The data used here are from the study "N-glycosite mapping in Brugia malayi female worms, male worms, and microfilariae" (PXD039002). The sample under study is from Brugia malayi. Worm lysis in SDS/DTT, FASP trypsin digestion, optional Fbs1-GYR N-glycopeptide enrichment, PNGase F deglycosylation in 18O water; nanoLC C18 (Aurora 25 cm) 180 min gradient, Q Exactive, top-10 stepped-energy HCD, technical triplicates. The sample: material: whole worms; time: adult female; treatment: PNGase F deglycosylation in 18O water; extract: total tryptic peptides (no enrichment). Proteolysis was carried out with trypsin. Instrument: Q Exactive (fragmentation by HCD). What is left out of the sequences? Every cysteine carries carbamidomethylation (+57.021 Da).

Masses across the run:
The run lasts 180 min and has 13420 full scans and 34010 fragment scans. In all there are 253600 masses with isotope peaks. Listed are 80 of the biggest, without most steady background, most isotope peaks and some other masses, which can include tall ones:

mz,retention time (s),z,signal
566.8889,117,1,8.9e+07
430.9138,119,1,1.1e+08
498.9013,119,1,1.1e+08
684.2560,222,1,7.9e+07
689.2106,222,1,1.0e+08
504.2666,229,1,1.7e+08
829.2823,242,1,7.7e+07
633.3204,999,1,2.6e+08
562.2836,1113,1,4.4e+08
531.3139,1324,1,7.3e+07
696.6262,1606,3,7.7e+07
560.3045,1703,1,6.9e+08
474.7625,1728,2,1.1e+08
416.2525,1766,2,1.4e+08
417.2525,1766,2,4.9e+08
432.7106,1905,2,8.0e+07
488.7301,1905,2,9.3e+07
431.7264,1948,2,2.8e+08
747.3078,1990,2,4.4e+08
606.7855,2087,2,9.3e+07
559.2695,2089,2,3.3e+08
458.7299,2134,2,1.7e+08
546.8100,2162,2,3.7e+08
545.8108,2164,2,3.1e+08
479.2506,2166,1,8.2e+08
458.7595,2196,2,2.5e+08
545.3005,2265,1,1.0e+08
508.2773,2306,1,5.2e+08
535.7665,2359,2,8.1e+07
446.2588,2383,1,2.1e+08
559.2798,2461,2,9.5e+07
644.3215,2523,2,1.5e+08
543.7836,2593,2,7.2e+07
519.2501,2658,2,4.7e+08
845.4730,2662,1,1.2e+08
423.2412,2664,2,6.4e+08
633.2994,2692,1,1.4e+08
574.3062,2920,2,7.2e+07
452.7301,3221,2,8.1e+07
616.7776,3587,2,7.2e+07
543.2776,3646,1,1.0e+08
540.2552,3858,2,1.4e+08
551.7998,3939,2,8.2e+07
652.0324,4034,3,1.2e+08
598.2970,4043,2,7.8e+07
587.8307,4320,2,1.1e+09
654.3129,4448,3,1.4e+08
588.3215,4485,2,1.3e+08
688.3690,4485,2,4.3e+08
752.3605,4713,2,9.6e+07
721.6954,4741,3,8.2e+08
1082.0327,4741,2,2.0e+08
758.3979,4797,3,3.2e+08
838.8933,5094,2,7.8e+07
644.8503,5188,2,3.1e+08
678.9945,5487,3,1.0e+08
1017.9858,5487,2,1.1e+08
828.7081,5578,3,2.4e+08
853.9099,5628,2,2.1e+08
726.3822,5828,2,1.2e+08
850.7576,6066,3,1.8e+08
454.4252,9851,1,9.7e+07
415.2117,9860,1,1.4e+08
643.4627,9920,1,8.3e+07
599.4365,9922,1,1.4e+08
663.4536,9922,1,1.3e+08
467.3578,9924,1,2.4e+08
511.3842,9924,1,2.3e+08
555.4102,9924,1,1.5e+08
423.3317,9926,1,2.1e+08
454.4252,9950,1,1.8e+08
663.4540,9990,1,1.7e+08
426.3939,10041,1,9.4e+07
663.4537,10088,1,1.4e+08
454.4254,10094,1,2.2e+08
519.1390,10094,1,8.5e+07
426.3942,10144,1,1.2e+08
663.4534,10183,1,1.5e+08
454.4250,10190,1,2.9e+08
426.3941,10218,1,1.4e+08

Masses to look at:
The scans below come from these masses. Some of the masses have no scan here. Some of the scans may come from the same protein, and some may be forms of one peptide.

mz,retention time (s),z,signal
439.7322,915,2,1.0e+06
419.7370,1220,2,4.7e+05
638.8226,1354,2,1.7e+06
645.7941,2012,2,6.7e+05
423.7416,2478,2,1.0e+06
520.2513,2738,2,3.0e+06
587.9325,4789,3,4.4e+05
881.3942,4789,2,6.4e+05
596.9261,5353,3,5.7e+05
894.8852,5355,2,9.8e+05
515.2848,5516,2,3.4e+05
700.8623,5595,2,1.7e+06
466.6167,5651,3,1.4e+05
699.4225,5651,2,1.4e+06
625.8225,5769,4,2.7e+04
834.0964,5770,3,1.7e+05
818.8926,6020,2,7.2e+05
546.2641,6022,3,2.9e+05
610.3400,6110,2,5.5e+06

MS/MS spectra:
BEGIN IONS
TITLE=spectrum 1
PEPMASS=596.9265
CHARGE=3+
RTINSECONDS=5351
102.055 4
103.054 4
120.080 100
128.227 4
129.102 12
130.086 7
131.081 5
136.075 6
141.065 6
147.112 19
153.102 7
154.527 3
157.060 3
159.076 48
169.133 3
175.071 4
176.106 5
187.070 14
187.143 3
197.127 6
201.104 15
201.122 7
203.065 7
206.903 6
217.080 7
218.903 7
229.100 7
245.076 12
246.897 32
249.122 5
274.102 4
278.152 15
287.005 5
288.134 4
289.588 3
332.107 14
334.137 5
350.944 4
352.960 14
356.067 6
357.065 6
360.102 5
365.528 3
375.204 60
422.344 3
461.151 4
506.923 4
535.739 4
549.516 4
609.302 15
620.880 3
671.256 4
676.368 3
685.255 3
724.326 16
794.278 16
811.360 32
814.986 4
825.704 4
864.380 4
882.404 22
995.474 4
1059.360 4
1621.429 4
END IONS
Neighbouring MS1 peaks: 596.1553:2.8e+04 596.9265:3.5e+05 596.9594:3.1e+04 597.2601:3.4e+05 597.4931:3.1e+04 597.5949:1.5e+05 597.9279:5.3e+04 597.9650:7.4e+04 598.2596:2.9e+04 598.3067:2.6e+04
Top hit: DAFTDDELASDSFPMK 0.99
Peak identities: 102.055 -> Imm-E | 120.080 -> Imm-F | 129.102 -> y1-H2O | 130.086 -> y1-NH3 | 147.112 -> y1 | 159.076 -> a2 | 175.071 -> int. SD-CO | 187.070 -> b2 | 201.104 -> int. PM-CO | 203.065 -> int. SD | 217.080 -> int. TD | 229.100 -> int. PM | 245.076 -> int. DE | 249.122 -> int. FT | 274.102 -> int. ASD | 278.152 -> y2 | 332.107 -> int. TDD | 334.137 -> b3 | 360.102 -> int. DDE | 375.204 -> y3 | 461.151 -> int. TDDE | 609.302 -> y5 | 724.326 -> y6 | 794.278 -> b7 | 811.360 -> y7 | 864.380 -> y8-H2O | 882.404 -> y8 | 995.474 -> y9

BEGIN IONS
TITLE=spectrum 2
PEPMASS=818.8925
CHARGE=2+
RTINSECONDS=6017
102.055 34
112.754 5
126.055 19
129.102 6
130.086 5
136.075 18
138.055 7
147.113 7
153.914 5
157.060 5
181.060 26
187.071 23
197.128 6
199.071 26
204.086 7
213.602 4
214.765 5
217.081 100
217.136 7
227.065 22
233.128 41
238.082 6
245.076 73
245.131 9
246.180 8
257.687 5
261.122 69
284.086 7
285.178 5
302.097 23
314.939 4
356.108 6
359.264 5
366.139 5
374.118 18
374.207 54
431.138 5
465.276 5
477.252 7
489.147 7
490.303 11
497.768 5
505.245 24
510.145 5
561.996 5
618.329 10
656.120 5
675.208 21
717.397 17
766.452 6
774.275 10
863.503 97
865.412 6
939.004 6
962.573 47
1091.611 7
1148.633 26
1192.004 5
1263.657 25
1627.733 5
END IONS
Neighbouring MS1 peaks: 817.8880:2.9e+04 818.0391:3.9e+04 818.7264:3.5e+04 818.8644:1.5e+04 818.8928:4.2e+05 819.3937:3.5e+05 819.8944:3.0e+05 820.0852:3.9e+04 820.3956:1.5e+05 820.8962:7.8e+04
Top hit: DEEDGEVPYLMLVK 0.99
Peak identities: 102.055 -> Imm-E | 129.102 -> y1-H2O | 130.086 -> y1-NH3 | 136.075 -> Imm-Y | 147.113 -> y1 | 187.071 -> int. GE | 197.128 -> int. VP | 217.081 -> a2 | 217.136 -> int. LM-CO | 227.065 -> b2-H2O | 233.128 -> int. PY-CO | 245.076 -> b2 | 245.131 -> int. LM | 246.180 -> y2 | 261.122 -> int. PY | 284.086 -> int. EDG-H2O | 302.097 -> int. EDG | 356.108 -> b3-H2O | 359.264 -> y3 | 374.118 -> b3 | 374.207 -> int. PYL | 431.138 -> int. EEDG | 489.147 -> b4 | 490.303 -> y4 | 505.245 -> int. PYLM | 618.329 -> int. PYLML | 675.208 -> b6 | 717.397 -> int. PYLMLV | 766.452 -> y6 | 774.275 -> b7 | 863.503 -> y7 | 962.573 -> y8 | 1091.611 -> y9 | 1148.633 -> y10 | 1263.657 -> y11

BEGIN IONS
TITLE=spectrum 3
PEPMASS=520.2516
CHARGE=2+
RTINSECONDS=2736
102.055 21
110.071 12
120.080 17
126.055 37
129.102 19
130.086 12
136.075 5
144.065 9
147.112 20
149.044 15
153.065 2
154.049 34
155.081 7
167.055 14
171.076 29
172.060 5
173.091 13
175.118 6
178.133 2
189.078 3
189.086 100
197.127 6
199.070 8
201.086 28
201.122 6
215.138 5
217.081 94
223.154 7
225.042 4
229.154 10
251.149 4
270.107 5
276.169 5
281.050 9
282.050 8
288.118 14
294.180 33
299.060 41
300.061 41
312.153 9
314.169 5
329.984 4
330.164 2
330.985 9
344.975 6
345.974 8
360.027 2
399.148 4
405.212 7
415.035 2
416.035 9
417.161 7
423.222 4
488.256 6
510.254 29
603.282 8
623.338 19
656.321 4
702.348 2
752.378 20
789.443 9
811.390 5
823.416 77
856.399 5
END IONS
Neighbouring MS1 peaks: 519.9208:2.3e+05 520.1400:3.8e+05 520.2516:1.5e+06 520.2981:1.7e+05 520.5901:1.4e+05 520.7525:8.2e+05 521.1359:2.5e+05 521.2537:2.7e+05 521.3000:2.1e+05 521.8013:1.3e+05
Top hit: SEAEISEFK 0.99
Peak identities: 102.055 -> Imm-E | 120.080 -> Imm-F | 129.102 -> y1-H2O | 130.086 -> y1-NH3 | 147.112 -> y1 | 173.091 -> int. EA-CO | 189.086 -> a2 | 199.070 -> b2-H2O | 201.086 -> int. EA | 201.122 -> int. IS | 217.081 -> b2 | 270.107 -> b3-H2O | 276.169 -> y2-H2O | 288.118 -> b3 | 294.180 -> y2 | 312.153 -> int. EIS-H2O | 314.169 -> int. AEI | 330.164 -> int. EIS | 399.148 -> b4-H2O | 405.212 -> y3-H2O | 417.161 -> b4 | 423.222 -> y3 | 510.254 -> y4 | 623.338 -> y5 | 752.378 -> y6 | 823.416 -> y7

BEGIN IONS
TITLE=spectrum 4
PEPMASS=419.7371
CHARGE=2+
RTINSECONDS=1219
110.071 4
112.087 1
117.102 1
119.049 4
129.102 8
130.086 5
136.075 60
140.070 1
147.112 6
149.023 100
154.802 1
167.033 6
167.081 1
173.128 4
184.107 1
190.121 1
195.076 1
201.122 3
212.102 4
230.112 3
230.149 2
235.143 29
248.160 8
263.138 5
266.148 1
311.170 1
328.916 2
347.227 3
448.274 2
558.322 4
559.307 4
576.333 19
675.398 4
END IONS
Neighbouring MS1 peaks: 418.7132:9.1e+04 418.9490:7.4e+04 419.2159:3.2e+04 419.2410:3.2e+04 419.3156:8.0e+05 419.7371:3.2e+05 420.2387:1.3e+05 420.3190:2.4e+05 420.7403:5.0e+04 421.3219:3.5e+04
Top hit: YVQTVTK 0.99
Peak identities: 129.102 -> y1-H2O | 130.086 -> y1-NH3 | 136.075 -> Imm-Y | 147.112 -> y1 | 173.128 -> int. TV-CO | 201.122 -> int. TV | 212.102 -> int. QT-H2O | 230.112 -> int. QT | 230.149 -> y2-H2O | 235.143 -> a2 | 248.160 -> y2 | 263.138 -> b2 | 347.227 -> y3 | 448.274 -> y4 | 558.322 -> y5-H2O | 559.307 -> y5-NH3 | 576.333 -> y5 | 675.398 -> y6

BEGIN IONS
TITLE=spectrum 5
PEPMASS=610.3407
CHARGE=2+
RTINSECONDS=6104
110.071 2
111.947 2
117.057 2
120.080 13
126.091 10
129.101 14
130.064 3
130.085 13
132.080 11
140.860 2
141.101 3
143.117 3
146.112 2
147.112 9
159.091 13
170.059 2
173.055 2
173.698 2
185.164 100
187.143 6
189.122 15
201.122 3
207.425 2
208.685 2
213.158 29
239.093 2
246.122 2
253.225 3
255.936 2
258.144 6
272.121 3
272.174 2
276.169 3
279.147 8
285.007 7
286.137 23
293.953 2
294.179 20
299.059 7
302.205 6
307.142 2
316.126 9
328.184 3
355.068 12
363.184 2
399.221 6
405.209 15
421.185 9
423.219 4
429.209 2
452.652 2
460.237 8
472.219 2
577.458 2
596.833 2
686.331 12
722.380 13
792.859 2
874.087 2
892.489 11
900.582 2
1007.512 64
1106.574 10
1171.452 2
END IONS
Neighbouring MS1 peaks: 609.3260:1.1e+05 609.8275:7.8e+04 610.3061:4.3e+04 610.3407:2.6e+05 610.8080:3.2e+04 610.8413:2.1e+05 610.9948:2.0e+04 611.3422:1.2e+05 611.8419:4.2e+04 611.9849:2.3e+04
Top hit: LVDGLIWEFK 0.99
Peak identities: 120.080 -> Imm-F | 129.101 -> y1-H2O | 130.085 -> y1-NH3 | 147.112 -> y1 | 159.091 -> Imm-W | 173.055 -> int. DG | 185.164 -> a2 | 213.158 -> b2 | 272.121 -> int. VDG | 276.169 -> y2-H2O | 286.137 -> int. DGL | 294.179 -> y2 | 316.126 -> int. WE | 328.184 -> b3 | 399.221 -> int. DGLI | 405.209 -> y3-H2O | 423.219 -> y3 | 429.209 -> int. IWE | 722.380 -> y5 | 892.489 -> y7 | 1007.512 -> y8 | 1106.574 -> y9

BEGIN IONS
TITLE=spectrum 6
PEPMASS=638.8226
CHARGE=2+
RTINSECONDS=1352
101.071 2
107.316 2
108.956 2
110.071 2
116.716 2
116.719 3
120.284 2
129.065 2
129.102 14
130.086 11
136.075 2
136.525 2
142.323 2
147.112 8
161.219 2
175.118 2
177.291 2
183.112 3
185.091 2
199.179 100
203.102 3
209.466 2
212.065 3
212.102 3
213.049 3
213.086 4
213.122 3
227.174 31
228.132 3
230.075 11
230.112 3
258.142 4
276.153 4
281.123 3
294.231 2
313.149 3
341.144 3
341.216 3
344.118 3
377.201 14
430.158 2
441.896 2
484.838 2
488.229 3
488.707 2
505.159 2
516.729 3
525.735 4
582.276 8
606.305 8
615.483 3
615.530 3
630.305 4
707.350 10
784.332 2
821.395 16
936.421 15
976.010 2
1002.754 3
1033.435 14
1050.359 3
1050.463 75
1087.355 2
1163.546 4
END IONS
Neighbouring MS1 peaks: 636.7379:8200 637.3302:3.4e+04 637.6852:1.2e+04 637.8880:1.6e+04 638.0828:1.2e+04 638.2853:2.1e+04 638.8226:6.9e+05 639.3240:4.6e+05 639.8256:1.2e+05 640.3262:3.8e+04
Top hit: IINDNTTQTEK 0.99
Peak identities: 101.071 -> Imm-Q | 129.102 -> y1-H2O | 130.086 -> y1-NH3 | 147.112 -> y1 | 185.091 -> int. TT-H2O | 199.179 -> a2 | 203.102 -> int. TT | 212.102 -> int. TQ-H2O | 227.174 -> b2 | 228.132 -> int. IN | 230.075 -> int. ND | 230.112 -> int. TQ | 258.142 -> y2-H2O | 276.153 -> y2 | 341.216 -> b3 | 344.118 -> int. NDN | 377.201 -> y3 | 488.229 -> y4-NH3 | 516.729 -> y9-H2O^2 | 525.735 -> y9^2 | 582.276 -> y10^2 | 606.305 -> y5 | 630.305 -> p-NH3^2 | 707.350 -> y6 | 821.395 -> y7 | 936.421 -> y8 | 1033.435 -> y9-NH3 | 1050.463 -> y9 | 1163.546 -> y10

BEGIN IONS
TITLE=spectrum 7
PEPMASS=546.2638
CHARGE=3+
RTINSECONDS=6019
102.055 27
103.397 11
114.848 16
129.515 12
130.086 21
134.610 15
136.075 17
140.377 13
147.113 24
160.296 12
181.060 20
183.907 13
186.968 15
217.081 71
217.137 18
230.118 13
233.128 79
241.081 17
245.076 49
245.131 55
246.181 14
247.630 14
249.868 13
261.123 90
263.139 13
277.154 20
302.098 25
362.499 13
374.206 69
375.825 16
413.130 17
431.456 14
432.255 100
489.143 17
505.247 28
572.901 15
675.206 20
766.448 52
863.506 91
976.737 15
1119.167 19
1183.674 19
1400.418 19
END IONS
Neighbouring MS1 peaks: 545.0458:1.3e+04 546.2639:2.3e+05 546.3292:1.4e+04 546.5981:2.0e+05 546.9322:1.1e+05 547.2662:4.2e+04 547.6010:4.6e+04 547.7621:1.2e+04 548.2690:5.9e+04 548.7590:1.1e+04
Same neutral mass as scan 2, in a different charge state and at about the same time. The peaks in common include that scan's b2, b4, b6, y1, y2, y6 and y7.
Top hit: DEEDGEVPYLMLVK 0.99
Peak identities: 102.055 -> Imm-E | 130.086 -> y1-NH3 | 136.075 -> Imm-Y | 147.113 -> y1 | 217.081 -> a2 | 245.076 -> b2 | 246.181 -> y2 | 302.098 -> int. EDG | 374.206 -> int. PYL | 432.255 -> y7^2 | 489.143 -> b4 | 505.247 -> int. PYLM | 675.206 -> b6 | 766.448 -> y6 | 863.506 -> y7

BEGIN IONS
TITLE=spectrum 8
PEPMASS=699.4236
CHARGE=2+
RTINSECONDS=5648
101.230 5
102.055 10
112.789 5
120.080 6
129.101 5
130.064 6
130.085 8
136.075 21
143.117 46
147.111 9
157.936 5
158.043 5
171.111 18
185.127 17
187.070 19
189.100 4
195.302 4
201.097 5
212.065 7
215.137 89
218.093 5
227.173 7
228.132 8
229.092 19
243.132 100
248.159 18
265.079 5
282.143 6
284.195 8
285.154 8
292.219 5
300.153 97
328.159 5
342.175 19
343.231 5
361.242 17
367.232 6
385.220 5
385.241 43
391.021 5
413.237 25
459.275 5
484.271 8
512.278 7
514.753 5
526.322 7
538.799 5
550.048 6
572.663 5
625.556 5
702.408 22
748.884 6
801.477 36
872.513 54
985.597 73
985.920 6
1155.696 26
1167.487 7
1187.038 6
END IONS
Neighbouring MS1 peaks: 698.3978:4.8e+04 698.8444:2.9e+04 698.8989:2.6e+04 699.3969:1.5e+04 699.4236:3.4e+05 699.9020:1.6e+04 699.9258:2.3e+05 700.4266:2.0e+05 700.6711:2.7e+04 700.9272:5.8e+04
Top hit: LEGILAVNNILTK 0.99
Peak identities: 102.055 -> Imm-E | 129.101 -> y1-H2O | 130.085 -> y1-NH3 | 143.117 -> int. GI-CO | 147.111 -> y1 | 171.111 -> int. GI | 185.127 -> int. LA | 187.070 -> int. EG | 201.097 -> int. NN-CO | 215.137 -> a2 | 227.173 -> int. IL | 228.132 -> int. NI | 229.092 -> int. NN | 243.132 -> b2 | 248.159 -> y2 | 282.143 -> b3-H2O | 284.195 -> int. GIL | 285.154 -> int. AVN | 300.153 -> b3 | 328.159 -> int. VNN | 342.175 -> int. NNI | 343.231 -> y3-H2O | 361.242 -> y3 | 385.241 -> a4 | 413.237 -> b4 | 526.322 -> b5 | 702.408 -> y6 | 801.477 -> y7 | 872.513 -> y8 | 985.597 -> y9 | 1155.696 -> y11

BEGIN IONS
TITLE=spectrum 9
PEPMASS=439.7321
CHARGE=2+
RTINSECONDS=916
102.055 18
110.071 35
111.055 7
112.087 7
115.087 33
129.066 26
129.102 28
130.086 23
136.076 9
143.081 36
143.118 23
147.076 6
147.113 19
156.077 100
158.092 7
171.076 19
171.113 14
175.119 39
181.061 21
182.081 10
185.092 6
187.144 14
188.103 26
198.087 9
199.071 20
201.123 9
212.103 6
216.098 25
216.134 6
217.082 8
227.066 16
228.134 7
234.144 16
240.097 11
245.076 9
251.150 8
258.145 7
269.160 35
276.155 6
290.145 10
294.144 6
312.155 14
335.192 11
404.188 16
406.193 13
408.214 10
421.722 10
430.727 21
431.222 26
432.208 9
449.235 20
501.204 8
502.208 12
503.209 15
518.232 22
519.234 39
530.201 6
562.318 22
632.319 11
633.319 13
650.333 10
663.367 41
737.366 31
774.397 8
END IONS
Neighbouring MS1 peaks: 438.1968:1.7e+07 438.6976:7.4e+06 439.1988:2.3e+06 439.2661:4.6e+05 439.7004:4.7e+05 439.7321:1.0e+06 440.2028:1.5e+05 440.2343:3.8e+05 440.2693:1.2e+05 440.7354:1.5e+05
Top hit: NTTINTSK 0.99
Peak identities: 129.102 -> y1-H2O | 130.086 -> y1-NH3 | 147.113 -> y1 | 188.103 -> a2 | 198.087 -> b2-H2O | 199.071 -> b2-NH3 | 216.098 -> b2 | 216.134 -> y2-H2O | 234.144 -> y2 | 335.192 -> y3 | 430.727 -> p-H2O^2 | 431.222 -> p-NH3^2 | 432.208 -> y4-NH3 | 449.235 -> y4 | 562.318 -> y5 | 663.367 -> y6

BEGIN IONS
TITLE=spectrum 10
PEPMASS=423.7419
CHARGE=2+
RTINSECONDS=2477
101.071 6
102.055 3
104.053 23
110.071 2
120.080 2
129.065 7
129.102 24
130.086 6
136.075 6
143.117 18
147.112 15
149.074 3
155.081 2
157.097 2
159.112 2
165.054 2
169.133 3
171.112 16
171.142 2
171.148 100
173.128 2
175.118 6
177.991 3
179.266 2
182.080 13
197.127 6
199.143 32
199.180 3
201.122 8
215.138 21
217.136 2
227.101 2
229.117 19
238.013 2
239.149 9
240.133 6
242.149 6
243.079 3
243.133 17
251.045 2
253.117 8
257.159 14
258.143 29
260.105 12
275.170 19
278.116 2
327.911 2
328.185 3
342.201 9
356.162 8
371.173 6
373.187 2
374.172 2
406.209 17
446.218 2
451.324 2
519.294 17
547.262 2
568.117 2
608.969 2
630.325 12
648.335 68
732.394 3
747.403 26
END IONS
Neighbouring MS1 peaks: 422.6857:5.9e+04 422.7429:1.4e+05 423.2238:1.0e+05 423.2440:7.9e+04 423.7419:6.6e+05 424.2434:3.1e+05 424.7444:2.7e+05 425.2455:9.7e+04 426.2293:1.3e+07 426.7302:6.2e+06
Top hit: VVELMQK 0.99
Peak identities: 101.071 -> Imm-Q | 102.055 -> Imm-E | 104.053 -> Imm-M | 129.102 -> y1-H2O | 130.086 -> y1-NH3 | 147.112 -> y1 | 171.148 -> a2 | 199.143 -> b2 | 201.122 -> int. VE-CO | 215.138 -> int. EL-CO | 229.117 -> int. VE | 243.133 -> int. EL | 257.159 -> y2-H2O | 258.143 -> y2-NH3 | 260.105 -> int. MQ | 275.170 -> y2 | 328.185 -> b3 | 342.201 -> int. VEL | 356.162 -> int. ELM-H2O | 373.187 -> int. LMQ | 374.172 -> int. ELM | 406.209 -> y3 | 519.294 -> y4 | 630.325 -> y5-H2O | 648.335 -> y5 | 747.403 -> y6

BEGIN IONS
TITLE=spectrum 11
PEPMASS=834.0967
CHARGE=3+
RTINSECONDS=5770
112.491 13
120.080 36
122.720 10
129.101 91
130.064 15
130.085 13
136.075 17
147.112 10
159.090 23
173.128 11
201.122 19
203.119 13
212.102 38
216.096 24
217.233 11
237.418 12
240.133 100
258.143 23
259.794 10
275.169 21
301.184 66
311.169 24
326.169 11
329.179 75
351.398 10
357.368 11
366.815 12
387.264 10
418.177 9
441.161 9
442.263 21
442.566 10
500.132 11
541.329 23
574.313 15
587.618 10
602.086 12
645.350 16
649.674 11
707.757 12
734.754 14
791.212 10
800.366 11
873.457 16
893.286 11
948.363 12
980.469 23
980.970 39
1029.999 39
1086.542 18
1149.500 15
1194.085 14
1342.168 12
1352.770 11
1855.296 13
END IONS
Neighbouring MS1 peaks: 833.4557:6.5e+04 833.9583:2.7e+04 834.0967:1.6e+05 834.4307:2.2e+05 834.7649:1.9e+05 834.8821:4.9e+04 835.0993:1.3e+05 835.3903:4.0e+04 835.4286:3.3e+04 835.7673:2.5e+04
Top hit: LSGAIVMEKPNVSWDDIAGLEGAK 0.90
Peak identities: 129.101 -> y1-H2O | 130.085 -> y1-NH3 | 147.112 -> y1 | 159.090 -> Imm-W | 173.128 -> a2 | 201.122 -> b2 | 212.102 -> int. PN | 216.096 -> int. SGA | 240.133 -> b3-H2O | 258.143 -> b3 | 275.169 -> y3 | 301.184 -> a4 | 311.169 -> b4-H2O | 329.179 -> b4 | 442.263 -> b5 | 541.329 -> b6 | 574.313 -> y6 | 645.350 -> y7 | 873.457 -> y9 | 980.469 -> y18^2 | 980.970 -> y18^2 13C | 1029.999 -> y19^2 | 1086.542 -> y20^2 | 1194.085 -> y23^2

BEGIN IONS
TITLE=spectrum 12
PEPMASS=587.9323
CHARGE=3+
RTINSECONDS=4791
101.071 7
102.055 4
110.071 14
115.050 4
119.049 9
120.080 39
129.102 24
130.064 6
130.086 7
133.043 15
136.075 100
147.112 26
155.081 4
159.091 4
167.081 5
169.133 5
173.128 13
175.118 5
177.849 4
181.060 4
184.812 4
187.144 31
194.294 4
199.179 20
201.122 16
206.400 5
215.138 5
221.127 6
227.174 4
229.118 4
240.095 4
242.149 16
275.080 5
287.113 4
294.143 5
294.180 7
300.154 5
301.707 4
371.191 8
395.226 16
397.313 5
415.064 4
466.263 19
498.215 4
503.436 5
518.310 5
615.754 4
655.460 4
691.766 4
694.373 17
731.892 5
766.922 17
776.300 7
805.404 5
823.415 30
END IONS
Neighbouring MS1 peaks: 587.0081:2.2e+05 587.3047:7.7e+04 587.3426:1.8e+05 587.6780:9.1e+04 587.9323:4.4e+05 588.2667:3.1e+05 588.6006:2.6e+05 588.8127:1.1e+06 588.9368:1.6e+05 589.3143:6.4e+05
Top hit: LQEMNCYEDLATFK 0.99
Peak identities: 101.071 -> Imm-Q | 102.055 -> Imm-E | 120.080 -> Imm-F | 129.102 -> y1-H2O | 130.086 -> y1-NH3 | 133.043 -> Imm-C(cam) | 136.075 -> Imm-Y | 147.112 -> y1 | 201.122 -> int. DL-CO | 229.118 -> int. DL | 242.149 -> b2 | 275.080 -> int. NC | 294.180 -> y2 | 300.154 -> int. DLA | 371.191 -> b3 | 395.226 -> y3 | 466.263 -> y4 | 694.373 -> y6 | 776.300 -> b6 | 805.404 -> y7-H2O | 823.415 -> y7

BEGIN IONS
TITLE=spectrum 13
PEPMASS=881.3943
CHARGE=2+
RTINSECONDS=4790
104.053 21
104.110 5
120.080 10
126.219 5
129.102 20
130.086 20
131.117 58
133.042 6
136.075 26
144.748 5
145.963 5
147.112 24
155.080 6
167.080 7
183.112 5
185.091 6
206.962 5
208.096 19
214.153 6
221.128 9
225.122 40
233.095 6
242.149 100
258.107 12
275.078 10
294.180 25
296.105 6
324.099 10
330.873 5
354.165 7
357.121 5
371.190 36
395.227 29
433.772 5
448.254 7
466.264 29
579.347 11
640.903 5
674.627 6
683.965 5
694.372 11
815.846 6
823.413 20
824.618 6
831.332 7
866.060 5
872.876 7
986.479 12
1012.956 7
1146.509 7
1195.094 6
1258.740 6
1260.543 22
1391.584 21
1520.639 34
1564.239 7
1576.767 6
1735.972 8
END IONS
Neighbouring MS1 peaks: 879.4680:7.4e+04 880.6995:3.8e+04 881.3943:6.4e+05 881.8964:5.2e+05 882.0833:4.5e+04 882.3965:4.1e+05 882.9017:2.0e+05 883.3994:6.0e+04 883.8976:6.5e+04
Same neutral mass as scan 12, at another charge and at about the same time. Recurring here: that scan's b2, b3, y1, y2, y3, y4, y6 and y7.
Top hit: LQEMNCYEDLATFK 0.99
Peak identities: 104.053 -> Imm-M | 120.080 -> Imm-F | 129.102 -> y1-H2O | 130.086 -> y1-NH3 | 133.042 -> Imm-C(cam) | 136.075 -> Imm-Y | 147.112 -> y1 | 214.153 -> a2 | 225.122 -> b2-NH3 | 242.149 -> b2 | 258.107 -> int. QE | 275.078 -> int. NC | 294.180 -> y2 | 296.105 -> int. CY-CO | 324.099 -> int. CY | 354.165 -> b3-NH3 | 371.190 -> b3 | 395.227 -> y3 | 448.254 -> y4-H2O | 466.264 -> y4 | 579.347 -> y5 | 694.372 -> y6 | 815.846 -> y13-H2O^2 | 823.413 -> y7 | 872.876 -> p-NH3^2 | 986.479 -> y8 | 1146.509 -> y9 | 1260.543 -> y10 | 1391.584 -> y11 | 1520.639 -> y12

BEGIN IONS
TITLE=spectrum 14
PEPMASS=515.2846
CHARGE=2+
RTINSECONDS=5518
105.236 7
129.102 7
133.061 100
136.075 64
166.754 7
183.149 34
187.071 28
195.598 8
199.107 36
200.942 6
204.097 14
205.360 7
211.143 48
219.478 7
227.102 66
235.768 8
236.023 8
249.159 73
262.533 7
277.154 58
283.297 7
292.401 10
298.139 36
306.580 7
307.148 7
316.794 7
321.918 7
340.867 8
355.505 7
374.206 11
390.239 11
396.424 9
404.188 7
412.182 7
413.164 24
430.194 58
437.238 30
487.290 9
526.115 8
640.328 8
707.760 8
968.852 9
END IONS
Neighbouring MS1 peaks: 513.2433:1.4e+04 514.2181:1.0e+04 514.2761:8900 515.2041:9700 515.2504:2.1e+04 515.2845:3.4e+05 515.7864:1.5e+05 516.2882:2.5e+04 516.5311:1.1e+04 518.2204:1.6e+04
Top hit: IYIPLPEAN 0.99
Peak identities: 133.061 -> y1 | 136.075 -> Imm-Y | 183.149 -> int. IP-CO | 187.071 -> y2-NH3 | 199.107 -> int. PE-CO | 204.097 -> y2 | 211.143 -> int. IP | 227.102 -> int. PE | 249.159 -> a2 | 277.154 -> b2 | 298.139 -> int. PEA | 374.206 -> int. YIP | 390.239 -> b3 | 412.182 -> y4-H2O | 413.164 -> y4-NH3 | 430.194 -> y4 | 437.238 -> int. PLPE | 487.290 -> b4 | 640.328 -> y6

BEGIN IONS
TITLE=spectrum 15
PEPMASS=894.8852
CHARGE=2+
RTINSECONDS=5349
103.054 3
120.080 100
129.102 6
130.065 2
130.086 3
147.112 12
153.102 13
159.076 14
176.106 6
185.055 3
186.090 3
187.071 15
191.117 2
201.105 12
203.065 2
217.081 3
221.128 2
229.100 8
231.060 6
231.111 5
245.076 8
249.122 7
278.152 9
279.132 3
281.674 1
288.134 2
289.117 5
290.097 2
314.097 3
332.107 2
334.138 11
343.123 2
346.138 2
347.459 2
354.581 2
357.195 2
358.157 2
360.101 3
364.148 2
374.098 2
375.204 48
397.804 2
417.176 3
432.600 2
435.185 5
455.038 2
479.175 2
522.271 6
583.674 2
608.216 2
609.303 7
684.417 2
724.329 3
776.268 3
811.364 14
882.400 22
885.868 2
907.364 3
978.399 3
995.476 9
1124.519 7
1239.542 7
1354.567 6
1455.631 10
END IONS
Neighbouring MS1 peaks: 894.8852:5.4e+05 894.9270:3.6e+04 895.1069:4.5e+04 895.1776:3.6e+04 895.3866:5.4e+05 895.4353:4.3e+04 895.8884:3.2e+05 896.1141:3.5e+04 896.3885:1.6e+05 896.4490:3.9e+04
Same neutral mass as scan 1, at another charge and at about the same time. Shared peaks include scan 1's y1, y2, y3, y5, y6, y7, y8 and y9.
Top hit: DAFTDDELASDSFPMK 0.99
Peak identities: 120.080 -> Imm-F | 129.102 -> y1-H2O | 130.086 -> y1-NH3 | 147.112 -> y1 | 159.076 -> a2 | 185.055 -> int. SD-H2O | 187.071 -> b2 | 201.105 -> int. PM-CO | 203.065 -> int. SD | 217.081 -> int. TD | 221.128 -> int. FT-CO | 229.100 -> int. PM | 231.060 -> int. DD | 231.111 -> int. FT-H2O | 245.076 -> int. DE | 249.122 -> int. FT | 278.152 -> y2 | 290.097 -> int. SDS | 314.097 -> int. TDD-H2O | 332.107 -> int. TDD | 334.138 -> b3 | 346.138 -> int. FTD-H2O | 357.195 -> y3-H2O | 358.157 -> int. DEL | 360.101 -> int. DDE | 364.148 -> int. FTD | 375.204 -> y3 | 417.176 -> b4-H2O | 435.185 -> b4 | 479.175 -> int. FTDD | 522.271 -> y4 | 609.303 -> y5 | 724.329 -> y6 | 776.268 -> b7-H2O | 811.364 -> y7 | 882.400 -> y8 | 885.868 -> p-H2O^2 | 907.364 -> b8 | 978.399 -> b9 | 995.476 -> y9 | 1124.519 -> y10 | 1239.542 -> y11 | 1354.567 -> y12 | 1455.631 -> y13

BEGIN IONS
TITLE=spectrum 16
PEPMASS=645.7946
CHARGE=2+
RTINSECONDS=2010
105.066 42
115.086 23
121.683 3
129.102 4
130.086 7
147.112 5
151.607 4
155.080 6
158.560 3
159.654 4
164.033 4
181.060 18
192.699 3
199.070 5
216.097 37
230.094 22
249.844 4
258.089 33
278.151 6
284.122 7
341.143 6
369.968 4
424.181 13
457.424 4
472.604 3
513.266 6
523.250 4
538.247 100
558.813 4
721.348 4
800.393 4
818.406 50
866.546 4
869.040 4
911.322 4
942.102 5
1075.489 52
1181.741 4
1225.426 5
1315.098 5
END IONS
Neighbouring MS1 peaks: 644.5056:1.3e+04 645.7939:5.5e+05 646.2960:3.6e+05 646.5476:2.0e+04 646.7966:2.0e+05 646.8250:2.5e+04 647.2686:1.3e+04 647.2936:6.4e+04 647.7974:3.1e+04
Top hit: SQPCPGEGTVMK 0.90
Peak identities: 129.102 -> y1-H2O | 130.086 -> y1-NH3 | 147.112 -> y1 | 155.080 -> int. PG | 199.070 -> b2-NH3 | 216.097 -> b2 | 230.094 -> int. PC-CO | 258.089 -> int. PC | 278.151 -> y2 | 284.122 -> int. PGE | 341.143 -> int. PGEG | 538.247 -> y10^2 | 721.348 -> y7 | 800.393 -> y8-H2O | 818.406 -> y8 | 1075.489 -> y10

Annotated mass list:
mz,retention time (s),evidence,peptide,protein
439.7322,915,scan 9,NTTINTSK,Flavin-containing monooxygenase (A0A1I9G1F3)
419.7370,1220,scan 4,YVQTVTK,Flavin-containing monooxygenase (A0A1I9G1F3)
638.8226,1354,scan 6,IINDNTTQTEK,Flavin-containing monooxygenase (A0A1I9G1F3)
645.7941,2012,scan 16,SQPCPGEGTVMK,Flavin-containing monooxygenase (A0A1I9G1F3)
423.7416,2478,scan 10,VVELMQK,Translationally-controlled tumor protein homolog (P90697)
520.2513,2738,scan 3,SEAEISEFK,Translationally-controlled tumor protein homolog (P90697)
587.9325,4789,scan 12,LQEMNCYEDLATFK,a variant or close relative of Translationally-controlled tumor protein homolog (P90697)
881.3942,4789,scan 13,LQEMNCYEDLATFK,a variant or close relative of Translationally-controlled tumor protein homolog (P90697)
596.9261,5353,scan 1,DAFTDDELASDSFPMK,Translationally-controlled tumor protein homolog (P90697)
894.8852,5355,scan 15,DAFTDDELASDSFPMK,Translationally-controlled tumor protein homolog (P90697)
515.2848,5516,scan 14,IYIPLPEAN,Bma-vps-4
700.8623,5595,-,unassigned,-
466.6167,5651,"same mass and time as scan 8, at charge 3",LEGILAVNNILTK,Strictosidine synthase family protein (A0A4E9G1A5)
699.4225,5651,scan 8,LEGILAVNNILTK,Strictosidine synthase family protein (A0A4E9G1A5)
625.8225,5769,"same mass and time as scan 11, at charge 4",LSGAIVMEKPNVSWDDIAGLEGAK,Bma-vps-4
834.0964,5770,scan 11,LSGAIVMEKPNVSWDDIAGLEGAK,Bma-vps-4
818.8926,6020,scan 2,DEEDGEVPYLMLVK,Translationally-controlled tumor protein homolog (P90697)
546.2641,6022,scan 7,DEEDGEVPYLMLVK,Translationally-controlled tumor protein homolog (P90697)
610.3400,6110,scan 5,LVDGLIWEFK,Translationally-controlled tumor protein homolog (P90697)

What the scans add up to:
- Scans 1, 2, 3, 5, 7, 10, 12, 13 and 15: 6 peptides of Translationally-controlled tumor protein homolog (P90697) or of its close relatives.
- Scans 4, 6, 9 and 16: 4 peptides of Flavin-containing monooxygenase (Bm4677, A0A1I9G1F3). These scans cover residues 45-64, 131-141 and 240-246 of its 532 residues.
- Scans 11 and 14: 2 peptides of vesicle-fusing ATPase (Bma-vps-4, A0A1P6C7P5). These scans cover residues 113-136 and 289-297 of its 438 residues.